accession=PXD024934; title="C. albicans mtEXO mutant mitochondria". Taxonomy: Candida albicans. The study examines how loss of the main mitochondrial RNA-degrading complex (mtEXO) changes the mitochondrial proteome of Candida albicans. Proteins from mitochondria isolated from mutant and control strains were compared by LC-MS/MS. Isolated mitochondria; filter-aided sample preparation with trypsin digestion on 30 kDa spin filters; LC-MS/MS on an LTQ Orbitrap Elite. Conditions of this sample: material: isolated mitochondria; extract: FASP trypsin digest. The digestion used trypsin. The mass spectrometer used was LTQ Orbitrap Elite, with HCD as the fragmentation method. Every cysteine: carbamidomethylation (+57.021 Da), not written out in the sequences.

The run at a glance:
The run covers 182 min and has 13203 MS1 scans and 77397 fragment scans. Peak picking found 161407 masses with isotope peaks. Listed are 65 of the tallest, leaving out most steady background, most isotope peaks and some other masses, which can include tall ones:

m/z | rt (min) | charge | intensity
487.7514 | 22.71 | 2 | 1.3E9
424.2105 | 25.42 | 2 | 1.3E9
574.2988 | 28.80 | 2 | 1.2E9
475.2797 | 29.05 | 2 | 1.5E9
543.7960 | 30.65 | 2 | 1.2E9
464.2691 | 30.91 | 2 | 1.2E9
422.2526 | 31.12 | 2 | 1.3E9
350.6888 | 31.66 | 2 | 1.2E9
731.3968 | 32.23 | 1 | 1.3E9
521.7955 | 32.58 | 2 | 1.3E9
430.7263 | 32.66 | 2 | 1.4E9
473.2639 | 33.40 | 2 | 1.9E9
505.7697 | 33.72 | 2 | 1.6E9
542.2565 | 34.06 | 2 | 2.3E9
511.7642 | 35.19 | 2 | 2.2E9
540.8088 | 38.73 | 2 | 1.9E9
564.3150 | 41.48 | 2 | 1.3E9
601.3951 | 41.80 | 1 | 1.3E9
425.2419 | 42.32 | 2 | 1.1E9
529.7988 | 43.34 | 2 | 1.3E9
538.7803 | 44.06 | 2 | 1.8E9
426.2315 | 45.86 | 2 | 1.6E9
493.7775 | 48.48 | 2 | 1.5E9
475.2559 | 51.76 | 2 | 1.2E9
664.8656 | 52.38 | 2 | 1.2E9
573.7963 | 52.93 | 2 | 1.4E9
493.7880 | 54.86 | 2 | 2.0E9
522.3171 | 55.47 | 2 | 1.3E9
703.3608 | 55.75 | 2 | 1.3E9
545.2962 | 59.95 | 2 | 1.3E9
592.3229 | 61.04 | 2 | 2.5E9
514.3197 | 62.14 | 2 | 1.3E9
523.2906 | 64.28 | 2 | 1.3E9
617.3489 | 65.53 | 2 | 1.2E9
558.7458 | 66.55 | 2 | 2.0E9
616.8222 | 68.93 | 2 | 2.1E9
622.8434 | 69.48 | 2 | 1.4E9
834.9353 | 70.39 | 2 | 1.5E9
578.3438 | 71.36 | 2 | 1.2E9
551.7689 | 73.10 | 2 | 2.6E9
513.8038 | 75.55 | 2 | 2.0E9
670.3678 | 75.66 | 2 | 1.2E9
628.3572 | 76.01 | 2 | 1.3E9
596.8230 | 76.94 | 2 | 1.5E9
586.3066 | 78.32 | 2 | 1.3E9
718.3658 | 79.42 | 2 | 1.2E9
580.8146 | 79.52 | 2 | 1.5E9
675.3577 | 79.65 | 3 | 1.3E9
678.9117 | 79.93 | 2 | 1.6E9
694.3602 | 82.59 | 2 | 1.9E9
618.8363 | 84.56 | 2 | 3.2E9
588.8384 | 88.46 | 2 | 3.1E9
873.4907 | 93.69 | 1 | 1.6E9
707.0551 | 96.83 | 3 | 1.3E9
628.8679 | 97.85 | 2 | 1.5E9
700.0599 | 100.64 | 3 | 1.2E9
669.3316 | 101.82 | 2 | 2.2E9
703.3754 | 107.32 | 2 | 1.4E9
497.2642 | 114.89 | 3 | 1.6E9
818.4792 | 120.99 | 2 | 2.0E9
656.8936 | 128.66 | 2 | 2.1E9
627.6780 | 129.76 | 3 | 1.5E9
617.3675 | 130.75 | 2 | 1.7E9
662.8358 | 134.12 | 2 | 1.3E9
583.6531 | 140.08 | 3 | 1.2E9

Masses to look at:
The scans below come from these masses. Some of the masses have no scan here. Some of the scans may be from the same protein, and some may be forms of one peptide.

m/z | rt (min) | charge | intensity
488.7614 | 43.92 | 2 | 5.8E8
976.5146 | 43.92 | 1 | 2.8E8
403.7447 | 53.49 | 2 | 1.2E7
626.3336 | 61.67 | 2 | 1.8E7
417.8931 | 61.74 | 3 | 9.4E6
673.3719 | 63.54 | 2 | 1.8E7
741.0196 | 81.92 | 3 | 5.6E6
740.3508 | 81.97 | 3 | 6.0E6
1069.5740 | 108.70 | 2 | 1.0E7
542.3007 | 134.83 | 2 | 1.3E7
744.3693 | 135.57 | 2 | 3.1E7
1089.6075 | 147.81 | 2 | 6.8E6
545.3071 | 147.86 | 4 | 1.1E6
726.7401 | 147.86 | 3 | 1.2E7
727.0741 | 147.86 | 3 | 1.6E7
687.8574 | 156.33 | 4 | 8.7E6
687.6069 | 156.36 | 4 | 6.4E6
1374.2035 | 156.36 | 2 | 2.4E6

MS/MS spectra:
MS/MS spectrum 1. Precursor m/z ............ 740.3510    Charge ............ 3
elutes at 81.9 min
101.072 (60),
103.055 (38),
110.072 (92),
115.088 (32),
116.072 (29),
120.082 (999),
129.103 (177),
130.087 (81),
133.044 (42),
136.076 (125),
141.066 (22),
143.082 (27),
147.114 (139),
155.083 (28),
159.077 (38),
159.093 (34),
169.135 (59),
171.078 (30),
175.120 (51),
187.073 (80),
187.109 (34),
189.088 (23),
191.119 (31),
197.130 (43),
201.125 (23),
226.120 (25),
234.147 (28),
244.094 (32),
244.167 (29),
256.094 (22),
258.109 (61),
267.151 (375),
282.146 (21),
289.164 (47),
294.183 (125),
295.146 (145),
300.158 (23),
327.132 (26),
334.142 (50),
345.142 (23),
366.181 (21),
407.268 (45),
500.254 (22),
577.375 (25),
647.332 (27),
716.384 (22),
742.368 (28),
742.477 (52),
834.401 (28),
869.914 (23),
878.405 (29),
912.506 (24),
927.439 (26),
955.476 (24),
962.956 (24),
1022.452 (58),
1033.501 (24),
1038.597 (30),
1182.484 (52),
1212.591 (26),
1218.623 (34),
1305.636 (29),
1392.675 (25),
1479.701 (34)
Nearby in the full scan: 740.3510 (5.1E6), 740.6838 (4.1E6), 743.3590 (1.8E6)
Identified fragments:
y(1) +K: 147.114
y(2) +F: 294.183
y(3) +I: 407.268
y(5) +GI: 577.375
y(11): 1218.623
y(12) +S: 1305.636
y(13) +S: 1392.675
y(14) +S: 1479.701
y(16)++ +ST: 834.401
y(17)++ +A: 869.914
y(18)++ +D: 927.439
y(19)++ +A: 962.956
b(2) +FF: 295.146
b(3) +A: 366.181
y(1)-H2O: 129.103
y(1)-NH3: 130.087
a(2): 267.151
int(AS-H2O): 141.066
int(AS): 159.077
int(ST-H2O): 171.078
int(AD): 187.073
int(ST): 189.088
int(ADA): 258.109
int(FAD): 334.142
int(ADAS): 345.142
imm. H: 110.072
imm. F: 120.082
Putative IDs: {"FFADASTSSSSSTNHDGIIFK": "99%"}
Protein: PCI domain-containing protein (TIF33, Q59TB4)

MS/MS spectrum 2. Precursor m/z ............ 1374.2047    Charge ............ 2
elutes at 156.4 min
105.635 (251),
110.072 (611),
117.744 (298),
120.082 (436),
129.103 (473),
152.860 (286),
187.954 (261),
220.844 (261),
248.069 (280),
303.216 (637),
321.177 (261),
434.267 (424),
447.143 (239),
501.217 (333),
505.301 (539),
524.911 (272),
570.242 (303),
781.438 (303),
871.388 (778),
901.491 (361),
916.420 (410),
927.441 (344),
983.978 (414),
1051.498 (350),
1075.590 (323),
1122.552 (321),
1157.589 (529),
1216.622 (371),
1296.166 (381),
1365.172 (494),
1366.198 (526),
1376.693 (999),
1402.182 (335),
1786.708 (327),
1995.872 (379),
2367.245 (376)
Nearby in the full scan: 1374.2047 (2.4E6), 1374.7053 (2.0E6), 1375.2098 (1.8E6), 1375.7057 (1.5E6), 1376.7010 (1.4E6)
Identified fragments:
y(3) +SSK: 321.177
y(4) +L: 434.267
y(5) +A: 505.301
y(7) +YI: 781.438
b(4): 501.217
b(8): 916.420
b(16)++: 927.441
b(17)++ +I: 983.978
b(20)++ +YIA: 1157.589
y(1)-H2O: 129.103
y(21)-NH3: 2367.245
b(5)-H2O: 570.242
precursor-H2O++: 1365.172
imm. H: 110.072
imm. F: 120.082
Putative IDs: {"DFTHSNTLSTQELHELIYIALSSK": "90%"}
Protein: PCI domain-containing protein (TIF33, Q59TB4)

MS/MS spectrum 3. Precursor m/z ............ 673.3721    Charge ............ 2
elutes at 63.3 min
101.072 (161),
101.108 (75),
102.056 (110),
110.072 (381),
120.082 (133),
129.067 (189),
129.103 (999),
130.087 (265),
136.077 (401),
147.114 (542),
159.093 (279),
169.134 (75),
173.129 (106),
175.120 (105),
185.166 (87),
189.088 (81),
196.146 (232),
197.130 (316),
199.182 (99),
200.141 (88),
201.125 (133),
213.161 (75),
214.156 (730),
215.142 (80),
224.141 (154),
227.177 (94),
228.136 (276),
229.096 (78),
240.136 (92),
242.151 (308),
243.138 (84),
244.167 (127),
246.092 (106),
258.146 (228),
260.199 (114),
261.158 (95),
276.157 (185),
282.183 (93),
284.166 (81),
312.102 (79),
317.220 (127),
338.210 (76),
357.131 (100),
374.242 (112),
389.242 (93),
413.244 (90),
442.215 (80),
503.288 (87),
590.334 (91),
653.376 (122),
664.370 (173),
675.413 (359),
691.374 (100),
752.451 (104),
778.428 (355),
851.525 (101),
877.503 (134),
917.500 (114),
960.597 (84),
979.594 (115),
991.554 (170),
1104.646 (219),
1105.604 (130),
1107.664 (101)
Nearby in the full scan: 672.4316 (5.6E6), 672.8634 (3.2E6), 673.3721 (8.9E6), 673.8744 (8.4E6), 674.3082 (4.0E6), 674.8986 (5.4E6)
Identified fragments:
y(1) +K: 147.114
y(2) +L: 260.199
y(3) +N: 374.242
y(4) +E: 503.288
b(2) +QI: 242.151
y(1)-H2O: 129.103
y(1)-NH3: 130.087
b(2)-H2O: 224.141
b(3)-NH3: 338.210
a(1): 101.072
a(2): 214.156
precursor-H2O++: 664.370
imm. K: 101.108
imm. E: 102.056
Putative IDs: {"QILNVSTSENLK": "99%"}
Protein: PCI domain-containing protein (TIF33, Q59TB4)

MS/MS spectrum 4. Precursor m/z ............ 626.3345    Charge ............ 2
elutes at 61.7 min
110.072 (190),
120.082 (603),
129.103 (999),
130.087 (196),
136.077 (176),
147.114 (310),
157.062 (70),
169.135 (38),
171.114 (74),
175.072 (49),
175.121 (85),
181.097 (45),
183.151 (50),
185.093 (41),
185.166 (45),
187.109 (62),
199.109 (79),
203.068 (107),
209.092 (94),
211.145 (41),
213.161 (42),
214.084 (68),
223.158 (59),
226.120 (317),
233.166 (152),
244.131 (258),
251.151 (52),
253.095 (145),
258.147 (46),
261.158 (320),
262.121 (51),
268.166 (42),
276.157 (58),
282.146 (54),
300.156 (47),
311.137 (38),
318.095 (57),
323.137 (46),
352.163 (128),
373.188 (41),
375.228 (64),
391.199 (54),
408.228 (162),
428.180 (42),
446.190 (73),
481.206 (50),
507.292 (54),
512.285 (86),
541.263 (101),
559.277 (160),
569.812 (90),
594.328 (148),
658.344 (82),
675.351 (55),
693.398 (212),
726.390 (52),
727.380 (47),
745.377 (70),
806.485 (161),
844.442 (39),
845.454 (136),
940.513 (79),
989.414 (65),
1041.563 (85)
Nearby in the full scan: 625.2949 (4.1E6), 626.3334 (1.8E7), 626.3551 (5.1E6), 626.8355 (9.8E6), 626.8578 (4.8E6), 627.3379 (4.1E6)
Identified fragments:
y(1) +K: 147.114
y(2) +N: 261.158
y(3) +F: 408.228
y(4) +V: 507.292
y(5) +S: 594.328
y(6) +V: 693.398
y(7) +L: 806.485
b(2) +SD: 203.068
b(3) +D: 318.095
b(4) +K: 446.190
b(5) +L: 559.277
b(6) +V: 658.344
b(7) +S: 745.377
b(7)++: 373.188
b(8) +V: 844.442
y(1)-H2O: 129.103
y(1)-NH3: 130.087
y(2)-NH3: 244.131
y(3)-NH3: 391.199
b(4)-H2O: 428.180
b(5)-H2O: 541.263
a(2): 175.072
int(LV-CO): 185.166
int(VS): 187.109
int(LV): 213.161
int(FN): 262.121
imm. F: 120.082
Putative IDs: {"SDDKLVSVFNK": "99%"}
Protein: PCI domain-containing protein (TIF33, Q59TB4)

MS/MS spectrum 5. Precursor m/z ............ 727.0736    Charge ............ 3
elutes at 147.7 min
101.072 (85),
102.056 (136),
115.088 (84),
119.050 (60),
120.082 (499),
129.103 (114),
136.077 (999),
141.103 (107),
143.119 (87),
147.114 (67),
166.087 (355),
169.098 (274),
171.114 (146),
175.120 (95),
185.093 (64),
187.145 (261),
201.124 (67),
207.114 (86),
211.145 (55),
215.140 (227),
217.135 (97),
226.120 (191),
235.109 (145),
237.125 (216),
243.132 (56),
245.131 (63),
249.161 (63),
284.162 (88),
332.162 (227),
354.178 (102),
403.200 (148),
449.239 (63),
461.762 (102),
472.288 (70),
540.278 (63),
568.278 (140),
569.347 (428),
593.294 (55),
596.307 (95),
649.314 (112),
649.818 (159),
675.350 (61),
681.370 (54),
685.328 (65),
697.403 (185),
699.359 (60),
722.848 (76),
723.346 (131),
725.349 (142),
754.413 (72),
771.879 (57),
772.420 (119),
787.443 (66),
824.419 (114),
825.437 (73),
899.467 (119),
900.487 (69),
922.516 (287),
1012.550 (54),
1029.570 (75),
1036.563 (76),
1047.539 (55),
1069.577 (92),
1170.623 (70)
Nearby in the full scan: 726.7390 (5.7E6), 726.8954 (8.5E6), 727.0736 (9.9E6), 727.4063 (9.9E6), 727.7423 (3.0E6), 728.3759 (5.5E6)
Identified fragments:
y(1) +R: 175.120
y(4) +PSL: 472.288
y(5) +P: 569.347
y(6) +Q: 697.403
y(8) +PQ: 922.516
y(8)++: 461.762
y(9) +N: 1036.563
b(2) +SP: 185.093
b(7): 787.443
b(9) +LE: 1029.570
b(9)-NH3: 1012.550
int(PQQ): 354.178
imm. Q: 101.072
imm. E: 102.056
imm. F: 120.082
Putative IDs: {"SPIFQTLLEINPQQPPSLR via the M+1 peak": "98%"}
Protein: PCI domain-containing protein (TIF33, Q59TB4)

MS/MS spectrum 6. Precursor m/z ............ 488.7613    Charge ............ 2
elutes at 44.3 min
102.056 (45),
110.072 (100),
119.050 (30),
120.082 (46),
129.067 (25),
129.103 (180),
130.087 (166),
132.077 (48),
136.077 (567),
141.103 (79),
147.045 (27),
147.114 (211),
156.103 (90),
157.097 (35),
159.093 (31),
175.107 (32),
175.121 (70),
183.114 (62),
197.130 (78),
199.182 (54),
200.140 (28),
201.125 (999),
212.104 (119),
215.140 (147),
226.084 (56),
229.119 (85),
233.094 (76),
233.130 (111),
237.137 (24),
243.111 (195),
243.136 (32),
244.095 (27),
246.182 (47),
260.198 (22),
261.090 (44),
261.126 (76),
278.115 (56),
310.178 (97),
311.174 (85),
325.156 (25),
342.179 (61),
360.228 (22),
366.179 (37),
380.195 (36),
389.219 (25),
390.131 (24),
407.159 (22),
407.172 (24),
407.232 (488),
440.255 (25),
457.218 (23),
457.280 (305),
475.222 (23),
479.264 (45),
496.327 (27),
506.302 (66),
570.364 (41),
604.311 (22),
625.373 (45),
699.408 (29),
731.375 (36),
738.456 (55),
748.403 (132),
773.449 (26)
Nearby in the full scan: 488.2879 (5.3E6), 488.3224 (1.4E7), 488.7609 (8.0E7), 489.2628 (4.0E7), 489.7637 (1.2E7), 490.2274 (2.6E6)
Identified fragments:
y(1) +K: 147.114
y(2) +V: 246.182
y(3) +N: 360.228
y(4) +P: 457.280
y(5) +I: 570.364
y(6) +E: 699.408
y(7)++ +N: 407.232
b(2) +YN: 278.115
b(3) +E: 407.159
y(1)-H2O: 129.103
y(1)-NH3: 130.087
y(4)-NH3: 440.255
b(2)-NH3: 261.090
b(3)-NH3: 390.131
int(PNV): 311.174
imm. E: 102.056
imm. Y: 136.077
Putative IDs: {"YNEIPNVK": "99%"}
Protein: PCI domain-containing protein (TIF33, Q59TB4)

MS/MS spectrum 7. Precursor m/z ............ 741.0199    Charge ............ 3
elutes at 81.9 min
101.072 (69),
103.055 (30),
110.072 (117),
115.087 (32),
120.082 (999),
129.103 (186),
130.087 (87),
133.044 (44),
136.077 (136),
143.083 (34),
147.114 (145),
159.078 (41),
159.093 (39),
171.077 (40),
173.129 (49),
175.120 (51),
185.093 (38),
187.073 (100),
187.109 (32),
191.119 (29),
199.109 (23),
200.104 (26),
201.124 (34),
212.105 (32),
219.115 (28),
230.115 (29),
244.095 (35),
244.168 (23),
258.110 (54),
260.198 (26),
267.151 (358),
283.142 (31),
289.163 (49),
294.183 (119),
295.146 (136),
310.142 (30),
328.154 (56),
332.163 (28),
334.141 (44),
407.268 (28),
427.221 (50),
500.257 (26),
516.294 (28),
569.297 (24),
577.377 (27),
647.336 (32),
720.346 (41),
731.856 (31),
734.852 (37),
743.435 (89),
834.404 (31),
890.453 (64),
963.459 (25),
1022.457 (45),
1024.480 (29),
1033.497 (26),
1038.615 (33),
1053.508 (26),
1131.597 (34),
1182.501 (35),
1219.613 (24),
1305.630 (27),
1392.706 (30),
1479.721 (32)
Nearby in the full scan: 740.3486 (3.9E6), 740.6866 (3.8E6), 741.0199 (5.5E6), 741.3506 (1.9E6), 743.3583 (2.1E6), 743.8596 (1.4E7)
Identified fragments:
y(1) +K: 147.114
y(2) +F: 294.183
y(3) +I: 407.268
y(5) +GI: 577.377
y(10): 1131.597
y(14): 1479.721
y(16)++ +ST: 834.404
b(2) +FF: 295.146
y(1)-H2O: 129.103
y(1)-NH3: 130.087
y(14)-NH3++: 731.856
a(2): 267.151
int(AS): 159.078
int(AD): 187.073
int(FA-CO): 191.119
int(FA): 219.115
int(ADA): 258.110
int(FAD): 334.141
imm. H: 110.072
imm. F: 120.082
Putative IDs: {"FFADASTSSSSSTNHDGIIFK via the M+2 peak": "90%"}
Protein: PCI domain-containing protein (TIF33, Q59TB4)

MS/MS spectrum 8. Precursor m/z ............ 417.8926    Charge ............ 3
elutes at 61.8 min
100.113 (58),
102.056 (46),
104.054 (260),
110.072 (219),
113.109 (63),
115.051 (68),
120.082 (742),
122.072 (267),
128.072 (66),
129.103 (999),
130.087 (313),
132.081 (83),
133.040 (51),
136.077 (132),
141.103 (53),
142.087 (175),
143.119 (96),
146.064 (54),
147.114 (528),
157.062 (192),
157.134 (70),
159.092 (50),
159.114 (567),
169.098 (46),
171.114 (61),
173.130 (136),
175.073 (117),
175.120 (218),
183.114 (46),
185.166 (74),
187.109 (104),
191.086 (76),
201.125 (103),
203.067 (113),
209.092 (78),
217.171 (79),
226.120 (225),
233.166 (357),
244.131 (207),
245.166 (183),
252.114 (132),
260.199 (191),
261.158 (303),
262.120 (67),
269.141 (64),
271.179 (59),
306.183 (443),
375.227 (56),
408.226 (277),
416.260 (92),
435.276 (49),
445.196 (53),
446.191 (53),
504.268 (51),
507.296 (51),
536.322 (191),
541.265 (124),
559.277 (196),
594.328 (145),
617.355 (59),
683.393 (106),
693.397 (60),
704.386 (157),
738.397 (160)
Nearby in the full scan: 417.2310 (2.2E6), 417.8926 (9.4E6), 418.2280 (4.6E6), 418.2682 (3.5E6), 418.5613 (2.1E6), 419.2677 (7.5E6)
The same neutral mass as scan 4, in a different charge state and at about the same time. Shared peaks include that scan's b(4), b(5), y(1), y(2), y(3), y(4), y(5) and y(6).
Identified fragments:
y(1) +K: 147.114
y(2) +N: 261.158
y(3) +F: 408.226
y(4) +V: 507.296
y(5) +S: 594.328
y(6) +V: 693.397
b(2) +SD: 203.067
b(4) +DK: 446.191
b(5) +L: 559.277
y(1)-H2O: 129.103
y(1)-NH3: 130.087
y(2)-NH3: 244.131
b(5)-H2O: 541.265
a(2): 175.073
imm. F: 120.082
Putative IDs: {"SDDKLVSVFNK": "99%"}
Protein: PCI domain-containing protein (TIF33, Q59TB4)
Apparently also in the isolation window: MSIEDLK/2 at m/z 418.22, with y(2) 260.199, y(3) 375.227, y(4) 504.268, y(5) 617.355, y(6) 704.386

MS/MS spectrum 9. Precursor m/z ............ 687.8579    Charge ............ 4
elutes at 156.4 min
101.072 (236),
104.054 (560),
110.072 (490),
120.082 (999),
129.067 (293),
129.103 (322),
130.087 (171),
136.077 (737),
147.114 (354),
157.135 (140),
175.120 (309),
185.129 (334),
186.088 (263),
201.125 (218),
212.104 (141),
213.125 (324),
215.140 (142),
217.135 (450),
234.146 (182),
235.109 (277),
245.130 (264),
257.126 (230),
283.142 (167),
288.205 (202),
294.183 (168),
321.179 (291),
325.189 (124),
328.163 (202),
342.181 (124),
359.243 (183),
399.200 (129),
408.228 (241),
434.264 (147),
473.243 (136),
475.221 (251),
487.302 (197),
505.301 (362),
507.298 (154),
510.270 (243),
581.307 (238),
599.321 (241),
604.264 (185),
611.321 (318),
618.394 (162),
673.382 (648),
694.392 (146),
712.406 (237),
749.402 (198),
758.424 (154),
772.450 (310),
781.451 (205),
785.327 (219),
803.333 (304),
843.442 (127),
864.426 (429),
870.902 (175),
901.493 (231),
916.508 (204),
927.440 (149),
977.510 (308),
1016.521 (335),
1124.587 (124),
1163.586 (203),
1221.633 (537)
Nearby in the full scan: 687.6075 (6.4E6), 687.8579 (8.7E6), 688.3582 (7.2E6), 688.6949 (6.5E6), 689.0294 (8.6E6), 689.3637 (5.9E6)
Identified fragments:
y(1) +K: 147.114
y(2) +S: 234.146
y(3) +S: 321.179
y(4) +L: 434.264
y(5) +A: 505.301
y(7) +YI: 781.451
y(13)++: 758.424
y(16)++ +STQ: 916.508
b(7): 803.333
b(15)++: 870.902
b(16)++ +L: 927.440
y(1)-H2O: 129.103
y(1)-NH3: 130.087
b(7)-H2O: 785.327
a(2): 235.109
imm. Q: 101.072
imm. H: 110.072
imm. F: 120.082
imm. Y: 136.077
Putative IDs: {"DFTHSNTLSTQELHELIYIALSSK via the M+1 peak": "99%"}
Protein: PCI domain-containing protein (TIF33, Q59TB4)

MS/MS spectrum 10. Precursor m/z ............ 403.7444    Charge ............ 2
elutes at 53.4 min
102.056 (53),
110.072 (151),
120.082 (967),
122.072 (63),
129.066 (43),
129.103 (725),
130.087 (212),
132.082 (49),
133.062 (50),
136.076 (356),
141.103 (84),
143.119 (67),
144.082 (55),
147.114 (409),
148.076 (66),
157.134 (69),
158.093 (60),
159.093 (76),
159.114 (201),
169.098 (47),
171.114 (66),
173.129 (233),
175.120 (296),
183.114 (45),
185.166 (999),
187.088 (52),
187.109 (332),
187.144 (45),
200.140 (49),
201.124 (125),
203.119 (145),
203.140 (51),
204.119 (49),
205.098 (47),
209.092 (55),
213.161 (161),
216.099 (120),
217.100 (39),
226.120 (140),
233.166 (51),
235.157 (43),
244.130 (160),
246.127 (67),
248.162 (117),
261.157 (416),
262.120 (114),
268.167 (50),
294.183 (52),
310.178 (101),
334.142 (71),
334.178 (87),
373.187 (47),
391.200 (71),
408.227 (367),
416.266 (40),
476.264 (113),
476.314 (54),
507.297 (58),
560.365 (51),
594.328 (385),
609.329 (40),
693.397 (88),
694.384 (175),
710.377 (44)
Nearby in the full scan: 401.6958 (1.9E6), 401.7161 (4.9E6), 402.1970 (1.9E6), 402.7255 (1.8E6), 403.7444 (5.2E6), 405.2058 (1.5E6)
Relative to scan 4, the neutral mass is about 445.18 Da lighter. Recurring here: scan 4's y(1), y(2), y(3), y(4), y(5) and y(6). Moved by the same mass: that scan's b(6) to 213.161 (b(2) here).
Identified fragments:
y(1) +K: 147.114
y(2) +N: 261.157
y(3) +F: 408.227
y(4) +V: 507.297
y(5) +S: 594.328
y(6) +V: 693.397
b(2) +LV: 213.161
y(1)-H2O: 129.103
y(1)-NH3: 130.087
y(2)-NH3: 244.130
y(3)-NH3: 391.200
a(2): 185.166
int(VS-CO): 159.114
int(VS-H2O): 169.098
int(VS): 187.109
int(FN): 262.120
int(SVF): 334.178
imm. F: 120.082
Putative IDs: {"LVSVFNK": "99%"}
Protein: PCI domain-containing protein (TIF33, Q59TB4)

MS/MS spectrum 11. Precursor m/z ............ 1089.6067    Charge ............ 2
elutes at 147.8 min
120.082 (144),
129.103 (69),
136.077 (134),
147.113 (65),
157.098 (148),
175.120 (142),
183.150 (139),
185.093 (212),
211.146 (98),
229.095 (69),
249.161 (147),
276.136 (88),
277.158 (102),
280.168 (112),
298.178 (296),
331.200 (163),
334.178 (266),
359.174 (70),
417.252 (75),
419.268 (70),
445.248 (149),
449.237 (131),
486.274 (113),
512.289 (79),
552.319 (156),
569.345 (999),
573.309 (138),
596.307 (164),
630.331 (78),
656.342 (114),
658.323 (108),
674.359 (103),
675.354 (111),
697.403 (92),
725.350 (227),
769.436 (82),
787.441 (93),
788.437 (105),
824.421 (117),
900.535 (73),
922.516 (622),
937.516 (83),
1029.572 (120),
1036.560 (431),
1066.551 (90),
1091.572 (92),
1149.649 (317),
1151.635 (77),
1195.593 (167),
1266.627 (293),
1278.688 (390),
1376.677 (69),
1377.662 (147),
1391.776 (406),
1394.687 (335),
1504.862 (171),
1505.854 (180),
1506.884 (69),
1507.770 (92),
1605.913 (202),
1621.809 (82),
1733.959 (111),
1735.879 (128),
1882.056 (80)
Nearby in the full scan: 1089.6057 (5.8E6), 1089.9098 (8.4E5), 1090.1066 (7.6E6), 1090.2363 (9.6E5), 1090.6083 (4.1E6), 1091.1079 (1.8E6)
Identified fragments:
y(1) +R: 175.120
y(5): 569.345
y(6) +Q: 697.403
y(8) +PQ: 922.516
y(9) +N: 1036.560
y(10) +I: 1149.649
y(11) +E: 1278.688
y(12) +L: 1391.776
y(13) +L: 1504.862
y(14) +T: 1605.913
y(15) +Q: 1733.959
b(2) +SP: 185.093
b(3) +I: 298.178
b(4) +F: 445.248
b(5) +Q: 573.309
b(6) +T: 674.359
b(7) +L: 787.441
b(8) +L: 900.535
b(9) +E: 1029.572
y(5)-NH3: 552.319
b(3)-H2O: 280.168
b(6)-H2O: 656.342
b(7)-H2O: 769.436
a(2): 157.098
a(4): 417.252
int(PI-CO): 183.150
int(PI): 211.146
int(FQ): 276.136
int(PIFQ): 486.274
imm. F: 120.082
y(13) isotope: 1505.854
Putative IDs: {"SPIFQTLLEINPQQPPSLR": "99%"}
Protein: PCI domain-containing protein (TIF33, Q59TB4)

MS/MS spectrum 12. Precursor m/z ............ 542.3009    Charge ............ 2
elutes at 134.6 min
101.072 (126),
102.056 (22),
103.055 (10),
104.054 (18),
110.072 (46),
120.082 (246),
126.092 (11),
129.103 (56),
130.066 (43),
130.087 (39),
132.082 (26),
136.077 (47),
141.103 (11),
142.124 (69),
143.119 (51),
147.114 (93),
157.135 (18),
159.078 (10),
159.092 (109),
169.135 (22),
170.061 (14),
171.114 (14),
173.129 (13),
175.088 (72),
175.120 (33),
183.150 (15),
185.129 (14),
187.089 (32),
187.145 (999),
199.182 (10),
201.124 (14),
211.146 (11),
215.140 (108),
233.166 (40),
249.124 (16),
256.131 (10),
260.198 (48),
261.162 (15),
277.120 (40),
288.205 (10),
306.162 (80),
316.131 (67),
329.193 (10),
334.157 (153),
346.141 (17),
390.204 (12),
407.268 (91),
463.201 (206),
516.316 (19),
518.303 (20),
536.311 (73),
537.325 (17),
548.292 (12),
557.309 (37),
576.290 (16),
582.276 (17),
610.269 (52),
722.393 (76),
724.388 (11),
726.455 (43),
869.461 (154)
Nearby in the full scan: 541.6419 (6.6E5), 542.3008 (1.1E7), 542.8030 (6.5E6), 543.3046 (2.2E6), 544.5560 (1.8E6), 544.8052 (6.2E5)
Identified fragments:
y(1) +K: 147.114
y(2) +I: 260.198
y(3) +F: 407.268
y(4) +E: 536.311
y(5) +W: 722.393
y(6) +F: 869.461
b(2) +TI: 215.140
b(4) +FW: 548.292
y(1)-H2O: 129.103
y(1)-NH3: 130.087
y(4)-H2O: 518.303
a(2): 187.145
int(IF-CO): 233.166
int(EF-CO): 249.124
int(IF): 261.162
int(EF): 277.120
int(FW-CO): 306.162
int(WE): 316.131
int(FW): 334.157
int(EFI): 390.204
int(FWE): 463.201
int(IFWE): 576.290
int(FWEF): 610.269
imm. E: 102.056
imm. F: 120.082
imm. W: 159.092
Putative IDs: {"TIFWEFIK": "99%"}
Protein: PCI domain-containing protein (TIF33, Q59TB4)

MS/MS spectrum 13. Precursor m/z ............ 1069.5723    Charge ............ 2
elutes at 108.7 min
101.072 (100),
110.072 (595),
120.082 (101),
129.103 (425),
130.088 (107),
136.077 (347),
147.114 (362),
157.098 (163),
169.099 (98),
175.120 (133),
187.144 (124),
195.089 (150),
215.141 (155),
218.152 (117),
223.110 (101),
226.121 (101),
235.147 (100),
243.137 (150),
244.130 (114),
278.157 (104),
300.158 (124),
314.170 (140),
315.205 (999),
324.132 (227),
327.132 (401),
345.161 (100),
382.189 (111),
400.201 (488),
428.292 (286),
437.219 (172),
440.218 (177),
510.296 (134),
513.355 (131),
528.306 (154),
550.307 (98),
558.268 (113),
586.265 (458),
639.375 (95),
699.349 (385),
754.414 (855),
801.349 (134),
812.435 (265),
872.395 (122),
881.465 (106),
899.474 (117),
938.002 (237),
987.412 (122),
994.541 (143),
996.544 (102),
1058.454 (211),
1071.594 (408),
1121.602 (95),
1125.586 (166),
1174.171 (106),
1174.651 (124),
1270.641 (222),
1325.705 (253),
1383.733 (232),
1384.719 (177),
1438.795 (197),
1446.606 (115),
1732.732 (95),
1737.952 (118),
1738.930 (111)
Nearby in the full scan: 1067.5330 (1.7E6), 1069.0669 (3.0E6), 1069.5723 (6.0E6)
Identified fragments:
y(1) +K: 147.114
y(2) +A: 218.152
y(3) +P: 315.205
y(4) +L: 428.292
y(7) +PND: 754.414
y(9) +EI: 996.544
y(10) +E: 1125.586
y(12) +SI: 1325.705
y(13) +I: 1438.795
y(16) +GEI: 1737.952
y(17)++ +H: 938.002
b(3) +YVH: 400.201
b(5) +GE: 586.265
b(6) +I: 699.349
b(7) +I: 812.435
b(8) +S: 899.474
b(11) +IEE: 1270.641
b(12) +I: 1383.733
y(1)-H2O: 129.103
y(1)-NH3: 130.088
b(3)-H2O: 382.189
b(8)-H2O: 881.465
b(9)-H2O: 994.541
a(2): 235.147
a(5): 558.268
int(PA): 169.099
int(HG): 195.089
int(EI-CO): 215.141
int(EI): 243.137
int(GEI): 300.158
int(HGE): 324.132
int(PND): 327.132
int(HGEI): 437.219
int(IPND): 440.218
imm. H: 110.072
imm. Y: 136.077
Putative IDs: {"YVHGEIISIEEIPNDLPAK via the M+1 peak": "99%"}
Protein: PCI domain-containing protein (TIF33, Q59TB4)

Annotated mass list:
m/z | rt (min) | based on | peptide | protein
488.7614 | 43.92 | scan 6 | YNEIPNVK | TIF33
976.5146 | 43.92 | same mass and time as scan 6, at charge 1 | YNEIPNVK | TIF33
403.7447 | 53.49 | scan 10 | LVSVFNK | TIF33
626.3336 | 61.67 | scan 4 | SDDKLVSVFNK | TIF33
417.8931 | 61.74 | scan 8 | SDDKLVSVFNK | TIF33
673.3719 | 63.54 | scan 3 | QILNVSTSENLK | TIF33
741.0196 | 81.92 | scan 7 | FFADASTSSSSSTNHDGIIFK via the M+2 peak | TIF33
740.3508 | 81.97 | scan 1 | FFADASTSSSSSTNHDGIIFK | TIF33
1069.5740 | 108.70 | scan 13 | YVHGEIISIEEIPNDLPAK via the M+1 peak | TIF33
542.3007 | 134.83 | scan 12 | TIFWEFIK | TIF33
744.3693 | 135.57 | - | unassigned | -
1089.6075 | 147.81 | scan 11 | SPIFQTLLEINPQQPPSLR | TIF33
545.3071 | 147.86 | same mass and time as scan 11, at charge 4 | SPIFQTLLEINPQQPPSLR | TIF33
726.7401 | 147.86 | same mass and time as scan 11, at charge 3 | SPIFQTLLEINPQQPPSLR | TIF33
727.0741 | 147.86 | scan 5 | SPIFQTLLEINPQQPPSLR via the M+1 peak | TIF33
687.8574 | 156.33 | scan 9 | DFTHSNTLSTQELHELIYIALSSK via the M+1 peak | TIF33
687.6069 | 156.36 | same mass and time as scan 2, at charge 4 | DFTHSNTLSTQELHELIYIALSSK | TIF33
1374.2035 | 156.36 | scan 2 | DFTHSNTLSTQELHELIYIALSSK | TIF33

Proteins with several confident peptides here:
- Scans 1, 2, 3, 4, 5, 6, 7, 8, 9, 10, 11, 12 and 13: 9 peptides of PCI domain-containing protein (TIF33, Q59TB4). These scans cover residues 55-66, 99-117, 190-197, 212-235, 257-286 and 300-328 of its 410 residues.